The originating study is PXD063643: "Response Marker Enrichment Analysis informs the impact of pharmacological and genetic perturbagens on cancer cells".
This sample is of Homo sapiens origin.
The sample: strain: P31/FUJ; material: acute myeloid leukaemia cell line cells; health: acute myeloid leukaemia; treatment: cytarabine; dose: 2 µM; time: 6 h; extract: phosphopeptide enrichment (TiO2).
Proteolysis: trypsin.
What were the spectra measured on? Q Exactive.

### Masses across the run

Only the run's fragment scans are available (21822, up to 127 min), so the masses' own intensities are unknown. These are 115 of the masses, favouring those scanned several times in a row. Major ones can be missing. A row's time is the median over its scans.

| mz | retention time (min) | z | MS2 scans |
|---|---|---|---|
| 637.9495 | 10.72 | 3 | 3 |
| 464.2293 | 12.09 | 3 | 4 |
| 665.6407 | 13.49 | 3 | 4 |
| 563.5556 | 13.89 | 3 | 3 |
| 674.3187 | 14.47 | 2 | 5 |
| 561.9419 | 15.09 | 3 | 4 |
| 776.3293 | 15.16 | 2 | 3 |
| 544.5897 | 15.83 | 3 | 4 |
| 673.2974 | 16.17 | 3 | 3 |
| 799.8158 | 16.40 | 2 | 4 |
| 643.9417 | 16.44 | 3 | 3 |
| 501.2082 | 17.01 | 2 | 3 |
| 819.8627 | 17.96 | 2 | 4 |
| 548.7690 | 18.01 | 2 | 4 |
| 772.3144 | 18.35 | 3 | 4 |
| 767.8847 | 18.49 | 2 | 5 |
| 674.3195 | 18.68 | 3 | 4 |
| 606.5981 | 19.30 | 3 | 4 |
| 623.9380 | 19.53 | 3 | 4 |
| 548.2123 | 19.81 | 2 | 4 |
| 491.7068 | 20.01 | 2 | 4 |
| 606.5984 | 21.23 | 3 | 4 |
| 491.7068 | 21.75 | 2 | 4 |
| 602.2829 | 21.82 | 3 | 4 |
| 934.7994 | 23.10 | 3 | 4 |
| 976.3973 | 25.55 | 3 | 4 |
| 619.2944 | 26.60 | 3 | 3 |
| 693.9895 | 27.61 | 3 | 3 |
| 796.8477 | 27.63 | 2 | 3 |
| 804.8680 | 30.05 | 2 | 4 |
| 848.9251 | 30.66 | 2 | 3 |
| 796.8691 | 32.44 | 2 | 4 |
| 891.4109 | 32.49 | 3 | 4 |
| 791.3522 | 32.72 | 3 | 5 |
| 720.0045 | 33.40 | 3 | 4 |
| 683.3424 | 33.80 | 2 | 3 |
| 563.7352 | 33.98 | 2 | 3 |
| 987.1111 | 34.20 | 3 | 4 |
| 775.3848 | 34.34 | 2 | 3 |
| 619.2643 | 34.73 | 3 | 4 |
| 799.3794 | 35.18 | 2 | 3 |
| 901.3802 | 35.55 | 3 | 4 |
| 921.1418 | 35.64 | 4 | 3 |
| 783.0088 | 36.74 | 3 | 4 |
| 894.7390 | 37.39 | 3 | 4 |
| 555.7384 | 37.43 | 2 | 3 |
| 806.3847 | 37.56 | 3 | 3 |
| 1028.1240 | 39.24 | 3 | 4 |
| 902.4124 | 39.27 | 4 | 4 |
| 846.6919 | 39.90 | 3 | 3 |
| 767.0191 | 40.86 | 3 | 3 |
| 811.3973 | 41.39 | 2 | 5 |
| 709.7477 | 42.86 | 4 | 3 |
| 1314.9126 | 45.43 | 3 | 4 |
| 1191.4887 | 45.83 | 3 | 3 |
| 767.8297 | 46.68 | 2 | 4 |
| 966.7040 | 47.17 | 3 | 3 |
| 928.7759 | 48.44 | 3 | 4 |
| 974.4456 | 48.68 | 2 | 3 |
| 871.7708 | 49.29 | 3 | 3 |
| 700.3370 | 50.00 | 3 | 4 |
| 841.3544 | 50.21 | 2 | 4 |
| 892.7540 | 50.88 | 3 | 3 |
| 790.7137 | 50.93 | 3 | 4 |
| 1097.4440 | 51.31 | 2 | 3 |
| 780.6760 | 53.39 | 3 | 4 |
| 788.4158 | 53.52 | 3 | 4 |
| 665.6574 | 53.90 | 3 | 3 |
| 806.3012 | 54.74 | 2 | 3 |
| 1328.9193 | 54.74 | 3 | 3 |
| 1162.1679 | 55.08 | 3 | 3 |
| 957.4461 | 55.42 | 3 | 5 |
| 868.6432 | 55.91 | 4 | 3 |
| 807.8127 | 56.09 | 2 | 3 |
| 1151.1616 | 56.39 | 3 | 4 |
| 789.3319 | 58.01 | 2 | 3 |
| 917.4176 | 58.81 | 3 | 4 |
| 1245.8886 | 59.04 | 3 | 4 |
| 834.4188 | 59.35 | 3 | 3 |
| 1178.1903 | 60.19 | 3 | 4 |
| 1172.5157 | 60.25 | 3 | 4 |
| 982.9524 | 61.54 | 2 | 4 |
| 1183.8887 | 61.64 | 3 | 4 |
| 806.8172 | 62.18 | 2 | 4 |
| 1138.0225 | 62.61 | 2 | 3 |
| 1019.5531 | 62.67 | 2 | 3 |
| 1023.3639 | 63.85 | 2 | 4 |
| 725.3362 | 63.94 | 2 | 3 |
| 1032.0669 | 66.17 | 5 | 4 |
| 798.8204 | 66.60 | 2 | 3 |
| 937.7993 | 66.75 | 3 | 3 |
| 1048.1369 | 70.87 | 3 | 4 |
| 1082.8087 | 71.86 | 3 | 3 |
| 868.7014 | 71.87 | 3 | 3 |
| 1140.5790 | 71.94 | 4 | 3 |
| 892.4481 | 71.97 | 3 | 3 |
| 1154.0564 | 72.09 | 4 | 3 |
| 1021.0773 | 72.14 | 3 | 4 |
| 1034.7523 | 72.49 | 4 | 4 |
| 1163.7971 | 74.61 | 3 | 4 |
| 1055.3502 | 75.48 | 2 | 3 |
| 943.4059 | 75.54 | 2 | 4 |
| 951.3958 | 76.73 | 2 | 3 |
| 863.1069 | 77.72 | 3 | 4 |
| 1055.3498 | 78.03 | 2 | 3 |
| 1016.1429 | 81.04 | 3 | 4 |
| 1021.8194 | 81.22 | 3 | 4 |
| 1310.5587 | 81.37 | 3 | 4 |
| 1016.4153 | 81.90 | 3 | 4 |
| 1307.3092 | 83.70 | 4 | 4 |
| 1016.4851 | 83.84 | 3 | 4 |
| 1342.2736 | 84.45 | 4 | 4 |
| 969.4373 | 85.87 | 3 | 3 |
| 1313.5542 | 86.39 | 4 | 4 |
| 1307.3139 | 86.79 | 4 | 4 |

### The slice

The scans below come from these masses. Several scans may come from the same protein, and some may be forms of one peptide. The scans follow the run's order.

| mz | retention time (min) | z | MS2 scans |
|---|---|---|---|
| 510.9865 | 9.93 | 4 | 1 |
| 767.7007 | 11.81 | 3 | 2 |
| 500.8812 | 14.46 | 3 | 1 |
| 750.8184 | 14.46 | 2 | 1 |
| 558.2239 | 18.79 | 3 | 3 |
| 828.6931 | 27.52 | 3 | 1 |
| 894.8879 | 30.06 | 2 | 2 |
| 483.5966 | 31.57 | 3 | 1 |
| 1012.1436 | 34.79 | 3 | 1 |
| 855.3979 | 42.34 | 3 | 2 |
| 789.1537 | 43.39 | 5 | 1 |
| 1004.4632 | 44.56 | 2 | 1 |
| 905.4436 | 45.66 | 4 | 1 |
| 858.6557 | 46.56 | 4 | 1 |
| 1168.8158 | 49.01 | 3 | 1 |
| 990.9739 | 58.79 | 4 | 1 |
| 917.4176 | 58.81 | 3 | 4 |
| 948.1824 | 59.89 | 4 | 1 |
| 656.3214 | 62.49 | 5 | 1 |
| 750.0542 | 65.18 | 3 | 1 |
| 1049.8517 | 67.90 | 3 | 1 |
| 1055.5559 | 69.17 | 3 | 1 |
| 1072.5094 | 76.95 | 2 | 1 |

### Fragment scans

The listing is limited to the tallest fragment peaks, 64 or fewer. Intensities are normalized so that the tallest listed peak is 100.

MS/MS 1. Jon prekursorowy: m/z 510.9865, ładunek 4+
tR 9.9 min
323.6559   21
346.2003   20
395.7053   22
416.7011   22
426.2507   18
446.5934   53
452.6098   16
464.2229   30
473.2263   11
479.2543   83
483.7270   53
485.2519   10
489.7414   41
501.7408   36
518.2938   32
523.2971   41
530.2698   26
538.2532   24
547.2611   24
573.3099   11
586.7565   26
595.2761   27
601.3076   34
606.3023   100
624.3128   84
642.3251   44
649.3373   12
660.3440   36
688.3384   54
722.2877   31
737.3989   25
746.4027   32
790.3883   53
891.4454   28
Annotation: y7 = 790.39; y7^2 = 395.71; y8 = 891.45; y9^2 = 489.74; b6 = 722.29; y10-NH3^2 = 538.25; y11-NH3^2 = 595.28; b6-H3PO4 = 624.31; b7-H3PO4 = 737.40
Possible sequences: {"VRPS[Phospho]SDLNNSTGQSPHHK": "55%", "VRPSS[Phospho]DLNNSTGQSPHHK": "30%", "VRPSSDLNNS[Phospho]TGQSPHHK": "5%"}

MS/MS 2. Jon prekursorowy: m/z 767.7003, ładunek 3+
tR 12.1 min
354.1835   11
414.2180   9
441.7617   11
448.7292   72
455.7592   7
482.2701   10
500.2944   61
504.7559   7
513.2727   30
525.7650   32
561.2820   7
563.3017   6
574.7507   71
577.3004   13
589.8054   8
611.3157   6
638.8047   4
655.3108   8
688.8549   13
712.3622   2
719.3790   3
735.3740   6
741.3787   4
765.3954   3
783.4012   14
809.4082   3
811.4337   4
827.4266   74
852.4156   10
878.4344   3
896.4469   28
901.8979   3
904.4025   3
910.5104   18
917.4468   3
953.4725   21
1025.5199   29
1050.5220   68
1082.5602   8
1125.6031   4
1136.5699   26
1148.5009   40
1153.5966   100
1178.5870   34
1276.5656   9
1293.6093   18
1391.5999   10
Annotation: y8 = 827.43; y8^2 = 414.22; y11 = 1148.50; y11^2 = 574.75; y13 = 1276.57; b7 = 811.43; b8 = 910.51; b8^2 = 455.76; y6-H2O = 611.32; y7-H2O = 712.36; y8-H2O = 809.41; y9-H3PO4 = 896.45; y9-H3PO4^2 = 448.73; y10-H3PO4 = 953.47; y11-H3PO4 = 1050.52; y11-H3PO4^2 = 525.77; y12-H3PO4^2 = 561.28; y13-H3PO4 = 1178.59; y18-H3PO4^2 = 852.42; b4-NH3 = 482.27
Possible sequences: {"KNQKPSQVNGAPGS[Phospho]PTEPAGQK at M+1": "90%"}

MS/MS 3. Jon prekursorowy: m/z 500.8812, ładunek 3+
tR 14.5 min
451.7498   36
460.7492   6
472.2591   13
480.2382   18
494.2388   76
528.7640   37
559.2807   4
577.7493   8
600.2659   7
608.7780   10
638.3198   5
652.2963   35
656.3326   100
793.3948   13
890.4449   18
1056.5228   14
Annotation: y5 = 559.28; y6 = 656.33; y7 = 793.39; y8 = 890.44; y10^2 = 577.75; y6-H2O = 638.32; y9-H3PO4^2 = 480.24; y10-H3PO4 = 1056.52; y10-H3PO4^2 = 528.76; y11-H3PO4^2 = 608.78; y12-H3PO4^2 = 652.30
Possible sequences: {"VSC[Carbamidomethyl]PS[Phospho]PHPSPEAR": "99%"}

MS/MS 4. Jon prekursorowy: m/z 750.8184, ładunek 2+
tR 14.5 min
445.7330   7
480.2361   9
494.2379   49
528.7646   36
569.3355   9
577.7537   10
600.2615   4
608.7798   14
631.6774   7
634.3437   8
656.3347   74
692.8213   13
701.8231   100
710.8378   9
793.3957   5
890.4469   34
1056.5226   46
Same neutral mass as scan 3, at another charge and at about the same time. Recurring here: that scan's y6, y7, y8 and y10^2.
Annotation: y6 = 656.33; y7 = 793.40; y8 = 890.45; y8^2 = 445.73; y10^2 = 577.75; y9-H3PO4^2 = 480.24; y10-H3PO4 = 1056.52; y10-H3PO4^2 = 528.76; y11-H3PO4^2 = 608.78; prec-H3PO4^2 = 701.82
Possible sequences: {"VSC[Carbamidomethyl]PS[Phospho]PHPSPEAR": "99%"}

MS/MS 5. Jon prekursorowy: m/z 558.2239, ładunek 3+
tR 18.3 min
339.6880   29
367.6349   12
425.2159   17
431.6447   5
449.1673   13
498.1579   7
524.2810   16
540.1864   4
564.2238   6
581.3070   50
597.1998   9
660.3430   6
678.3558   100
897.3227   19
Annotation: y3 = 425.22; y4 = 524.28; y5 = 581.31; y6 = 678.36; y6^2 = 339.69; b8^2 = 498.16; y6-H2O = 660.34; b5-H3PO4 = 564.22; b7-H2O^2 = 431.64; b8-H3PO4 = 897.32; b8-H3PO4^2 = 449.17
Possible sequences: {"YHGHS[Phospho]MSDPGVSYR": "50%", "YHGHSMS[Phospho]DPGVSYR": "35%"}

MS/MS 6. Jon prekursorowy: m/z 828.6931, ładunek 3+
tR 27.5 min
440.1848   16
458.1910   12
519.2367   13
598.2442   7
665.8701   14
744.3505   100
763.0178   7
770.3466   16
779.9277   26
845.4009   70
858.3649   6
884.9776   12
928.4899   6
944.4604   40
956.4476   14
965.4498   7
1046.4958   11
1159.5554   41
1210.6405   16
Annotation: y4 = 519.24; y6 = 744.35; y7 = 845.40; y8 = 944.46; y10 = 1159.56; b5 = 458.19; b5-H2O = 440.18; b9-H2O = 858.36; PQDQE internal = 598.24
Possible sequences: {"QGGSQPSSFS[Phospho]PGQSQVTPQDQEK": "55%", "QGGSQPSS[Phospho]FSPGQSQVTPQDQEK": "15%", "QGGSQPS[Phospho]SFSPGQSQVTPQDQEK": "10%", "QGGS[Phospho]QPSSFSPGQSQVTPQDQEK": "5%"}

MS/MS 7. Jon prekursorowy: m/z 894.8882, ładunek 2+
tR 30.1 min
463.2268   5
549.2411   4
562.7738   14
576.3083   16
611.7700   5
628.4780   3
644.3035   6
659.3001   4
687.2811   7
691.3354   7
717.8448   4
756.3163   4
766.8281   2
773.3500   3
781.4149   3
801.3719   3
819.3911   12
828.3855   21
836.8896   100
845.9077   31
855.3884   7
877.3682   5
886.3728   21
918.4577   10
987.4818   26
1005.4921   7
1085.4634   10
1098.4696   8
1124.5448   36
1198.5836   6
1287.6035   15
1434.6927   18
Annotation: y5 = 463.23; y6 = 576.31; y7 = 691.34; y8 = 819.39; y9 = 918.46; y10 = 1085.46; y11^2 = 611.77; y13^2 = 766.83; y8-H2O = 801.37; y10-H3PO4 = 987.48; y11-H3PO4 = 1124.54; y11-H3PO4^2 = 562.77; y12-H3PO4 = 1287.60; y12-H3PO4^2 = 644.30; y13-H3PO4 = 1434.69; y13-H3PO4^2 = 717.84; b4-H2O = 549.24; b5-NH3 = 687.28; b6-H3PO4 = 773.35; prec-H3PO4^2 = 845.91; prec-NH3^2 = 886.37
Possible sequences: {"QQFYHS[Phospho]VQDLSGGSR": "99%"}

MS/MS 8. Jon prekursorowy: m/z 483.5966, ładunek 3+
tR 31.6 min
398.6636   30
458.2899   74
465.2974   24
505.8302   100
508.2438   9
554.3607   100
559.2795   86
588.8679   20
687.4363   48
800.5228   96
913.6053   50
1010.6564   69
Annotation: y4 = 458.29; y6 = 687.44; y7 = 800.52; y8 = 913.61; y9 = 1010.66; y9^2 = 505.83; y10^2 = 554.36; y11-H3PO4^2 = 588.87
Possible sequences: {"SSS[Phospho]PPILTKPTLK": "95%"}

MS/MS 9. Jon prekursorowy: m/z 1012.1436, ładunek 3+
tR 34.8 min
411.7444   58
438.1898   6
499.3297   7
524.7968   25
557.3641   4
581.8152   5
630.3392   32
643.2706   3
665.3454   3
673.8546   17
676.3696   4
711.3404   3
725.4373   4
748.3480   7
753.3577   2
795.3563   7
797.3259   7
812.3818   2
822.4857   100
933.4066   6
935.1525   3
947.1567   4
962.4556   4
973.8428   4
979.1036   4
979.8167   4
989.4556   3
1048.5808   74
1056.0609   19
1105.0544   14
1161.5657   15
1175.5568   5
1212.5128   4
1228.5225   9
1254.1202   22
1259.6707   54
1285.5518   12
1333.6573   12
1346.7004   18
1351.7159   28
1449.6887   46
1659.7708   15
Annotation: y4 = 499.33; y6 = 725.44; y7 = 822.49; y7^2 = 411.74; y9 = 1048.58; y9^2 = 524.80; y10^2 = 581.82; y11 = 1259.67; y11^2 = 630.34; y12 = 1346.70; y12^2 = 673.85; y19^2 = 1105.05; y12-NH3^2 = 665.35; y19-H3PO4^2 = 1056.06; y23-H3PO4^2 = 1254.12
Possible sequences: {"ASLGTGTAS[Phospho]PRTS[Phospho]LEVSPNPEPPEKPVR": "45%", "ASLGTGTAS[Phospho]PRT[Phospho]SLEVSPNPEPPEKPVR": "20%", "ASLGTGT[Phospho]ASPRTS[Phospho]LEVSPNPEPPEKPVR": "10%", "ASLGTGT[Phospho]ASPRT[Phospho]SLEVSPNPEPPEKPVR": "5%"}

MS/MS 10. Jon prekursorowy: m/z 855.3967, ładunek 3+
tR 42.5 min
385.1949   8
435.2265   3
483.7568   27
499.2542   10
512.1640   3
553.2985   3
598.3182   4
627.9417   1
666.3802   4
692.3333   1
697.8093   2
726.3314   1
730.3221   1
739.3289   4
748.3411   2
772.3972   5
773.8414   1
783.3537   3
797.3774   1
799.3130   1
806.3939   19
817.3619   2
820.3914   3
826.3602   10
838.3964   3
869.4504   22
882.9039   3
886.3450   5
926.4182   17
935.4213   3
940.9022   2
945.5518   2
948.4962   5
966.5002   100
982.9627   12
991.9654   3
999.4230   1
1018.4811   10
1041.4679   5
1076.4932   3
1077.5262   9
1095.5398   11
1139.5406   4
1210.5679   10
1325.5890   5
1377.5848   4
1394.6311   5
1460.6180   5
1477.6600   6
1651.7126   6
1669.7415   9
Annotation: y5 = 499.25; y8 = 772.40; y9 = 869.45; y9^2 = 435.23; y10 = 966.50; y10^2 = 483.76; y11 = 1095.54; y12 = 1210.57; y13 = 1325.59; y18^2 = 940.90; y21^2 = 1076.49; y10-H2O = 948.50; y11-H2O = 1077.53; y14-H3PO4 = 1394.63; y14-H3PO4^2 = 697.81; y15-H3PO4^2 = 748.34; y17-H3PO4 = 1669.74; y19-H3PO4^2 = 935.42; y20-H3PO4^2 = 991.97; b7-H2O = 666.38
Possible sequences: {"VAELALSLSSTS[Phospho]DDEPPSSVSHGAK": "90%"}

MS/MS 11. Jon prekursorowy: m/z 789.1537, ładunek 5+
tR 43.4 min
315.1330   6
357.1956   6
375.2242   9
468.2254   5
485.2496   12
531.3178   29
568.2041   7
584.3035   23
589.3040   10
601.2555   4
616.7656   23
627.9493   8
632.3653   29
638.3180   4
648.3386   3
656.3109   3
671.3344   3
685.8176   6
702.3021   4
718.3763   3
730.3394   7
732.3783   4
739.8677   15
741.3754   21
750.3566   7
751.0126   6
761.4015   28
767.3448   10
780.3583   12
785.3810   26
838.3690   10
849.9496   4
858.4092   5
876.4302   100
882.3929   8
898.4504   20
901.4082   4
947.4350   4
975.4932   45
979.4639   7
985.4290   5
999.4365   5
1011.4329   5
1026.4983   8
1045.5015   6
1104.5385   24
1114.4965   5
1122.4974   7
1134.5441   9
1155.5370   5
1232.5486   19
Annotation: y3 = 375.22; y5 = 531.32; y6 = 632.37; y7 = 761.40; y8 = 876.43; y9 = 975.49; y10 = 1104.54; b6 = 584.30; b7 = 671.33; b8 = 785.38; b9 = 898.45; y8-H2O = 858.41; y20-H3PO4^2 = 1122.50
Possible sequences: {"VQGEAVSNIQENTQTPTVQEES[Phospho]EEEEVDETGVEVK at M+1": "30%", "VQGEAVSNIQENTQT[Phospho]PTVQEESEEEEVDETGVEVK at M+1": "30%", "VQGEAVSNIQENTQTPT[Phospho]VQEESEEEEVDETGVEVK at M+1": "15%", "VQGEAVSNIQENT[Phospho]QTPTVQEESEEEEVDETGVEVK at M+1": "5%"}

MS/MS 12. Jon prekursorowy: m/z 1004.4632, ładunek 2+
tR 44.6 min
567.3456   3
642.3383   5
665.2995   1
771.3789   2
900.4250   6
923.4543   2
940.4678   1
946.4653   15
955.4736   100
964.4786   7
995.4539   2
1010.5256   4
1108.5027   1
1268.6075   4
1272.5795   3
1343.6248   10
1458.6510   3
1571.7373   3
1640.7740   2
Annotation: y5 = 642.34; y6 = 771.38; y7 = 900.43; y11 = 1272.58; y12 = 1343.62; y13 = 1458.65; y14 = 1571.74; b5 = 665.30; b10 = 1108.50; b10-H3PO4 = 1010.53; b12-H3PO4 = 1268.61; prec-H3PO4^2 = 955.47; prec-H2O^2 = 995.45
Possible sequences: {"RLS[Phospho]LDASAVDEEPC[Carbamidomethyl]LPR": "99%"}

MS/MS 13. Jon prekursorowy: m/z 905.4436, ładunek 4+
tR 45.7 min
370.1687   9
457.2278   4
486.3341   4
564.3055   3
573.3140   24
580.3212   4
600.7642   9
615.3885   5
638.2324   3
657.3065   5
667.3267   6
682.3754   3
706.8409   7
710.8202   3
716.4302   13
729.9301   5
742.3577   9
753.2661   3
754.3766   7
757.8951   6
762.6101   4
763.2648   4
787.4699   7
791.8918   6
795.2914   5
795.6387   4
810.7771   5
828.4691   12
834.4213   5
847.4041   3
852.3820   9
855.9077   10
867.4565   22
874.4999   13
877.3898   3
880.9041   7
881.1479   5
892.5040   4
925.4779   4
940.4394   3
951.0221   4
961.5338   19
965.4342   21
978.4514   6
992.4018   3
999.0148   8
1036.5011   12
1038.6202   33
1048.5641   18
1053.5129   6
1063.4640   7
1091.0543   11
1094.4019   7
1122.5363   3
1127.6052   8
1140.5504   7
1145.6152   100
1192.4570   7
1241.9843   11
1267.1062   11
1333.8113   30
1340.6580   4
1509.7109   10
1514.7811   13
Annotation: y4 = 486.33; y5 = 615.39; y6 = 716.43; y7 = 787.47; y8 = 874.50; y9 = 961.53; y10 = 1048.56; y11 = 1145.62; y11^2 = 573.31; y15 = 1514.78; y15^2 = 757.90; y21^2 = 999.01; y23^2 = 1091.05; b8 = 965.43; y11-H2O = 1127.61; y11-H2O^2 = 564.31; b7-H3PO4 = 754.38; b8-H3PO4 = 867.46; b13-H3PO4 = 1340.66; b13-H2O^2 = 710.82
Possible sequences: {"AKS[Phospho]QEEVLPSSTTPSPGGALSPSGQPSSSATEVVLR": "90%"}

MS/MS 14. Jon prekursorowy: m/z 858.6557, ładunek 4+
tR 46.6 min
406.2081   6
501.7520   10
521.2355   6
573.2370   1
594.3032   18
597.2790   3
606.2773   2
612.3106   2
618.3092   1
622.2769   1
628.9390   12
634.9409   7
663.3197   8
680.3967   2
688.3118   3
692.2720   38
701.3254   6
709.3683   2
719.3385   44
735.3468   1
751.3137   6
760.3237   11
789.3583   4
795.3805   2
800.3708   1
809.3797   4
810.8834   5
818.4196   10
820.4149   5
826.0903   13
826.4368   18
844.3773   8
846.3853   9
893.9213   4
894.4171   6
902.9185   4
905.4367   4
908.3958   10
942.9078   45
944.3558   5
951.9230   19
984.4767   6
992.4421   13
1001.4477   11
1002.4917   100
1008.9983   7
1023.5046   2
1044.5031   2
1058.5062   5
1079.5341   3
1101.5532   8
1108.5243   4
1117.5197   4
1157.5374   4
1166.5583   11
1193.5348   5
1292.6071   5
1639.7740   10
Annotation: y4 = 406.21; y5 = 521.24; y6 = 622.28; y7 = 719.34; y8 = 818.42; y9 = 905.44; y10 = 1002.49; y10^2 = 501.75; y11 = 1101.55; b6 = 612.31; b7 = 709.37; b14^2 = 760.32; b16^2 = 844.38; b17^2 = 908.40; b18^2 = 951.92; b18^3 = 634.94; b19^2 = 1001.45; y7-H2O = 701.33; y10-H2O = 984.48; b6-H2O = 594.30; b8-NH3 = 820.41; b14-H2O^2 = 751.31; b16-H3PO4^2 = 795.38; b18-H3PO4^2 = 902.92; b18-H2O^2 = 942.91; b19-H2O^2 = 992.44; b20-H3PO4^2 = 1009.00; b23-H3PO4^2 = 1166.56; PTN[Deamidated]GMA internal = 573.24
Possible sequences: {"RVSGPDPKPGS[Phospho]NC[Carbamidomethyl]SPAQSVLSEVPSVPTN[Deamidated]GMAK": "90%"}

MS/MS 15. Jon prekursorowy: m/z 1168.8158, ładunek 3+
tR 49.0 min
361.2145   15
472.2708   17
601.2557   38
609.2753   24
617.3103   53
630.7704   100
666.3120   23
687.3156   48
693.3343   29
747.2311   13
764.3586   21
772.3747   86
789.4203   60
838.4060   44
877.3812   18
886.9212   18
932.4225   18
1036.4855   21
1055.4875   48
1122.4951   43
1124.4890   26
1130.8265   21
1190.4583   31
Annotation: no assignments
Possible sequences: not identified

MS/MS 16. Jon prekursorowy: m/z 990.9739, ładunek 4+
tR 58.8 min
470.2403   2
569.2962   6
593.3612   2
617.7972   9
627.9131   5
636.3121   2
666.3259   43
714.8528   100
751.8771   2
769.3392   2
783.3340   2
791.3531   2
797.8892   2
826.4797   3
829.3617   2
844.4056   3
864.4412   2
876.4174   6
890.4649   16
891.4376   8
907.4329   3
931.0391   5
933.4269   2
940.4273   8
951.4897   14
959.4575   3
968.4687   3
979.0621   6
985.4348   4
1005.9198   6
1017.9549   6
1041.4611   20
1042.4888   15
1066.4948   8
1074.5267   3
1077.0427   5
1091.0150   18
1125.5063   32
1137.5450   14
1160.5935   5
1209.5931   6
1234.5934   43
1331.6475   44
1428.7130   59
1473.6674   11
Annotation: y8 = 864.44; y9 = 951.49; y10 = 1066.49; y11 = 1137.55; y12 = 1234.59; y12^2 = 617.80; y13 = 1331.65; y13^2 = 666.33; y14 = 1428.71; y14^2 = 714.85; b13 = 1473.67; b17^2 = 940.43; b20^2 = 1091.02; y16-H2O^2 = 797.89; b6-H3PO4 = 593.36; b17-H3PO4^2 = 891.44; b19-H3PO4^2 = 968.47; PGFPA internal = 470.24
Possible sequences: {"SLS[Phospho]PILPGRHS[Phospho]PAPPPDPGFPAPSPPPADSPSEGFSLK": "75%", "S[Phospho]LSPILPGRHS[Phospho]PAPPPDPGFPAPSPPPADSPSEGFSLK": "15%"}

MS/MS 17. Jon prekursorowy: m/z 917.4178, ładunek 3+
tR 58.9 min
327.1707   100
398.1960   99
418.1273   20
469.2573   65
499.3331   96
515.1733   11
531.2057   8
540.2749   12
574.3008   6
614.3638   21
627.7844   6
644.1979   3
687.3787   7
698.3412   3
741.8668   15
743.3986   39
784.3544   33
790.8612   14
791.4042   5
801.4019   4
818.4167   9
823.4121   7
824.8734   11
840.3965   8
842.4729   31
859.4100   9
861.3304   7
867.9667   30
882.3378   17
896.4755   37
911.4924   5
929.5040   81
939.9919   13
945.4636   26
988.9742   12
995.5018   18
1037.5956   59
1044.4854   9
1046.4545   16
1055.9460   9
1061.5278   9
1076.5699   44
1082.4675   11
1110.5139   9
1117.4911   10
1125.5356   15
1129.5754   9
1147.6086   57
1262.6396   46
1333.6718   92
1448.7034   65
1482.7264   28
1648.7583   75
Annotation: y6 = 687.38; y9 = 1037.60; y14^2 = 790.86; y15^2 = 840.40; y17^2 = 945.46; y18^2 = 988.97; y20^2 = 1110.51; b3 = 418.13; b4 = 531.21; b7 = 861.33; y13-H3PO4^2 = 698.34; y14-H3PO4 = 1482.73; y14-H3PO4^2 = 741.87; y15-H3PO4^2 = 791.40; y17-H3PO4^2 = 896.48; y18-H3PO4^2 = 939.99; y19-NH3^2 = 1044.49; y20-H3PO4^2 = 1061.53
Possible sequences: {"[Acetyl]-MEDLDQSPLVSSSDS[Phospho]PPRPQPAFK": "60%", "[Acetyl]-MEDLDQSPLVSSS[Phospho]DSPPRPQPAFK": "10%", "[Acetyl]-MEDLDQSPLVS[Phospho]SSDSPPRPQPAFK": "5%", "[Acetyl]-MEDLDQSPLVSS[Phospho]SDSPPRPQPAFK": "5%"}

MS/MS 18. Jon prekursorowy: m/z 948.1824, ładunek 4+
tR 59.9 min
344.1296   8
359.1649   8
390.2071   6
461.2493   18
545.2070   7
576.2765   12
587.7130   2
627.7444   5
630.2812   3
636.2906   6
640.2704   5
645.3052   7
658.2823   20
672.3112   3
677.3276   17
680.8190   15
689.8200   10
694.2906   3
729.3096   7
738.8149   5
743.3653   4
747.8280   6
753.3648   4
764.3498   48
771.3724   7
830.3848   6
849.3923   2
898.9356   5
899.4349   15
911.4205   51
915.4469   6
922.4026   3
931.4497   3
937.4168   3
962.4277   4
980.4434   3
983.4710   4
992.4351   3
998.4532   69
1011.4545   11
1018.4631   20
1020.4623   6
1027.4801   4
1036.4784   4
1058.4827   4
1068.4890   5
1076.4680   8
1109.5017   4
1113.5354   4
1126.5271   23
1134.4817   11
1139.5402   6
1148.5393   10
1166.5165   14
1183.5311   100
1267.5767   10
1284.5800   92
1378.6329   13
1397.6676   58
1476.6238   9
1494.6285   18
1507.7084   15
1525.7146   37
Annotation: y4 = 390.21; y5 = 461.25; y6 = 576.28; y7 = 677.33; y8 = 764.35; y9 = 911.42; y10 = 998.45; y11 = 1126.53; y12 = 1183.53; y13 = 1284.58; y14 = 1397.67; y15 = 1525.71; y22^2 = 1148.54; b10 = 1134.48; b14 = 1494.63; b14^2 = 747.83; b20^2 = 1076.47; y10-H2O = 980.44; y11-NH3 = 1109.50; y12-NH3 = 1166.52; y13-NH3 = 1267.58; y15-H2O = 1507.71; y22-H2O^2 = 1139.54; b9-H3PO4 = 937.42; b10-H3PO4 = 1036.48; b14-H2O = 1476.62; b14-H2O^2 = 738.81; b20-H3PO4^2 = 1027.48; PMD internal = 344.13; PMDSNL internal = 658.28
Possible sequences: {"STST[Phospho]PNVHMVSTTAPMDSNLIQLTGQSFSTDAAGSR": "45%", "S[Phospho]TSTPNVHMVSTTAPMDSNLIQLTGQSFSTDAAGSR": "20%", "STS[Phospho]TPNVHMVSTTAPMDSNLIQLTGQSFSTDAAGSR": "15%", "ST[Phospho]STPNVHMVSTTAPMDSNLIQLTGQSFSTDAAGSR": "10%"}

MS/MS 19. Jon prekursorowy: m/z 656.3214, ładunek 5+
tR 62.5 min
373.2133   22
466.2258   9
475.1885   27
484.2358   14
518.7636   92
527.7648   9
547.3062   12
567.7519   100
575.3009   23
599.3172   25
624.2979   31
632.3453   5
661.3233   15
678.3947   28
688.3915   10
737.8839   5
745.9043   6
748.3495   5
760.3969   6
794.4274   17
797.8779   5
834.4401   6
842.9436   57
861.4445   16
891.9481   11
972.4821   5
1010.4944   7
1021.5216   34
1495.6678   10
Annotation: y3 = 373.21; y5 = 599.32; y9^2 = 567.75; y10^2 = 624.30; y15^2 = 891.95; b6 = 678.39; b9 = 1021.52; b13^2 = 748.35; y9-H3PO4^2 = 518.76; y10-H3PO4^2 = 575.30; y12-H3PO4^2 = 688.39; y13-H3PO4^2 = 745.90; y14-H3PO4^2 = 794.43; y15-H3PO4^2 = 842.94; b5-H2O = 547.31
Possible sequences: {"INHTVILDDPFDDPPDLLIPDRS[Phospho]PEPTR": "90%"}

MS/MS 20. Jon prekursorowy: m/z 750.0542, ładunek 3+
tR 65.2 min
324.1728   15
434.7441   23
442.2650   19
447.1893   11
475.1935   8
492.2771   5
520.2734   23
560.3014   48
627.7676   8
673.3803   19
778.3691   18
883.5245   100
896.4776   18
Annotation: y6 = 560.30; y7 = 673.38; y9 = 883.52; y9^2 = 442.27; b7 = 778.37; PS[Phospho]PI internal = 475.19; PPEPV internal = 520.27
Possible sequences: {"EEPPEPVPS[Phospho]PIIPILPSTAGK": "60%"}

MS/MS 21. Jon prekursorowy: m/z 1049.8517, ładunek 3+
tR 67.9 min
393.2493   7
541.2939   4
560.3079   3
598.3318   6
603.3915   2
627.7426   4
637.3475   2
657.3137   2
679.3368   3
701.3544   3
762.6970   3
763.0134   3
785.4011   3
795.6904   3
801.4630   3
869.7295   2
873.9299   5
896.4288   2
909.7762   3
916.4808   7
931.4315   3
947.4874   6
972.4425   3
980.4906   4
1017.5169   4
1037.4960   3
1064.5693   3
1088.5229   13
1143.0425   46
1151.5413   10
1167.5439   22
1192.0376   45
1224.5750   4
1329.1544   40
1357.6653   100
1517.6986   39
Annotation: y5 = 560.31; y7 = 801.46; y8 = 916.48; y10 = 1088.52; y13 = 1357.67; y13^2 = 679.34; y14 = 1517.70; y16^2 = 873.93; y17^2 = 931.43; y21^2 = 1167.54; y24^2 = 1329.15; b6 = 701.35; b4-H3PO4 = 393.25; b6-H3PO4 = 603.39
Possible sequences: {"LPLS[Phospho]PIITLEEDTKC[Carbamidomethyl]PATGDDLQSLGQR": "90%"}

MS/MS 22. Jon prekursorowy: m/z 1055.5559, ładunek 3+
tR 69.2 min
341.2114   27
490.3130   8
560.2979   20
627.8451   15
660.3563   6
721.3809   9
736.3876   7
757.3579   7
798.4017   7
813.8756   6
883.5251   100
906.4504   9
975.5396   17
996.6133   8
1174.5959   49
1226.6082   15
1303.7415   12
Annotation: y6 = 560.30; y9 = 883.53; y10 = 996.61; b10 = 1174.60
Possible sequences: {"YPDLSLVKEEPPEPVPS[Phospho]PIIPILPSTAGK at M+1": "60%"}

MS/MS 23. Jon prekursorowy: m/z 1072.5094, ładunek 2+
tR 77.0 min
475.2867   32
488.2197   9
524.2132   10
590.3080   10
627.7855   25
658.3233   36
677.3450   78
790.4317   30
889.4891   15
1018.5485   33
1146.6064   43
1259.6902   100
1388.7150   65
Annotation: y4 = 475.29; y5 = 590.31; y6 = 677.35; y7 = 790.43; y8 = 889.49; y9 = 1018.55; y10 = 1146.61; y11 = 1259.69; y12 = 1388.72; b6-H3PO4 = 658.32
Possible sequences: {"VFQT[Phospho]EAELQEVISDLQSK": "99%"}

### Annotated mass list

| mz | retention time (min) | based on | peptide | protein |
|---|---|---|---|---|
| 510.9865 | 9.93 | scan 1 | VRPS[Phospho]SDLNNSTGQSPHHK (site uncertain) | MARK3 |
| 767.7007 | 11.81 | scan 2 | KNQKPSQVNGAPGS[Phospho]PTEPAGQK at M+1 | MYBBP1A |
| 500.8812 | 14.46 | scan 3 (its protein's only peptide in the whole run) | VSC[Carbamidomethyl]PS[Phospho]PHPSPEAR | TSPOAP1 (rests on one peptide) |
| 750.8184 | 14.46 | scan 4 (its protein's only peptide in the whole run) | VSC[Carbamidomethyl]PS[Phospho]PHPSPEAR | TSPOAP1 (rests on one peptide) |
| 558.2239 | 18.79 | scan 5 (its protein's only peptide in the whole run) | YHGHS[Phospho]MSDPGVSYR (site uncertain) | PDHA1 (or a close relative) (rests on one peptide) |
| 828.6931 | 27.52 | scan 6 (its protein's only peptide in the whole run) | QGGSQPSSFS[Phospho]PGQSQVTPQDQEK (site uncertain) | CSTF2T (rests on one peptide) |
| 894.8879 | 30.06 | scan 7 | QQFYHS[Phospho]VQDLSGGSR | ARAF |
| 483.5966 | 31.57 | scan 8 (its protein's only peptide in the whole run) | SSS[Phospho]PPILTKPTLK | KAT6A (rests on one peptide) |
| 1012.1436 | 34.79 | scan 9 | ASLGTGTAS[Phospho]PRTS[Phospho]LEVSPNPEPPEKPVR (only a guess) | BIN2, if the peptide is right |
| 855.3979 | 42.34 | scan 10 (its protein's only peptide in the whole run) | VAELALSLSSTS[Phospho]DDEPPSSVSHGAK | CMTR1 (rests on one peptide) |
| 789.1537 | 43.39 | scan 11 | VQGEAVSNIQENTQTPTVQEES[Phospho]EEEEVDETGVEVK at M+1 (only a guess) | NACA, if the peptide is right |
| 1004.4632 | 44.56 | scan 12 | RLS[Phospho]LDASAVDEEPC[Carbamidomethyl]LPR | ARHGEF18 |
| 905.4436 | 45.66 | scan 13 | AKS[Phospho]QEEVLPSSTTPSPGGALSPSGQPSSSATEVVLR | BIN2 |
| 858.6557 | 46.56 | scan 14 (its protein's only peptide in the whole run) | RVSGPDPKPGS[Phospho]NC[Carbamidomethyl]SPAQSVLSEVPSVPTN[Deamidated]GMAK | UBA1 (rests on one peptide) |
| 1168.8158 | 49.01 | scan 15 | unlabelled | - |
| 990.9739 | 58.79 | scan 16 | SLS[Phospho]PILPGRHS[Phospho]PAPPPDPGFPAPSPPPADSPSEGFSLK (site uncertain) | ARHGEF18 |
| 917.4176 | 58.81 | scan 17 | [Acetyl]-MEDLDQSPLVSSSDS[Phospho]PPRPQPAFK (site uncertain) | RTN4 |
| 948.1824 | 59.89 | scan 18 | STST[Phospho]PNVHMVSTTAPMDSNLIQLTGQSFSTDAAGSR (site uncertain) | ARAF |
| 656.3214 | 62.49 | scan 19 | INHTVILDDPFDDPPDLLIPDRS[Phospho]PEPTR | PPIL4 |
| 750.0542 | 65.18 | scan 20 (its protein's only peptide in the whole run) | EEPPEPVPS[Phospho]PIIPILPSTAGK (uncertain) | KMT2C, if the peptide is right (rests on one peptide) |
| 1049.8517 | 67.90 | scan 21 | LPLS[Phospho]PIITLEEDTKC[Carbamidomethyl]PATGDDLQSLGQR | NHSL2 |
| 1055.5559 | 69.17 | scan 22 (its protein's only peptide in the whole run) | YPDLSLVKEEPPEPVPS[Phospho]PIIPILPSTAGK at M+1 (uncertain) | KMT2C, if the peptide is right (rests on one peptide) |
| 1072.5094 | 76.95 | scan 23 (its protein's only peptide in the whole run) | VFQT[Phospho]EAELQEVISDLQSK | RAD50 (rests on one peptide) |

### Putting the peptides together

- Scans 7 and 18: 2 peptides of Serine/threonine-protein kinase A-Raf (ARAF, P10398). These scans cover residues 152-166 and 212-247 of its 606 residues.
- Scans 12 and 16: 2 peptides of Rho guanine nucleotide exchange factor 18 (ARHGEF18, Q6ZSZ5). These scans cover residues 92-108 and 1289-1326 of its 1361 residues.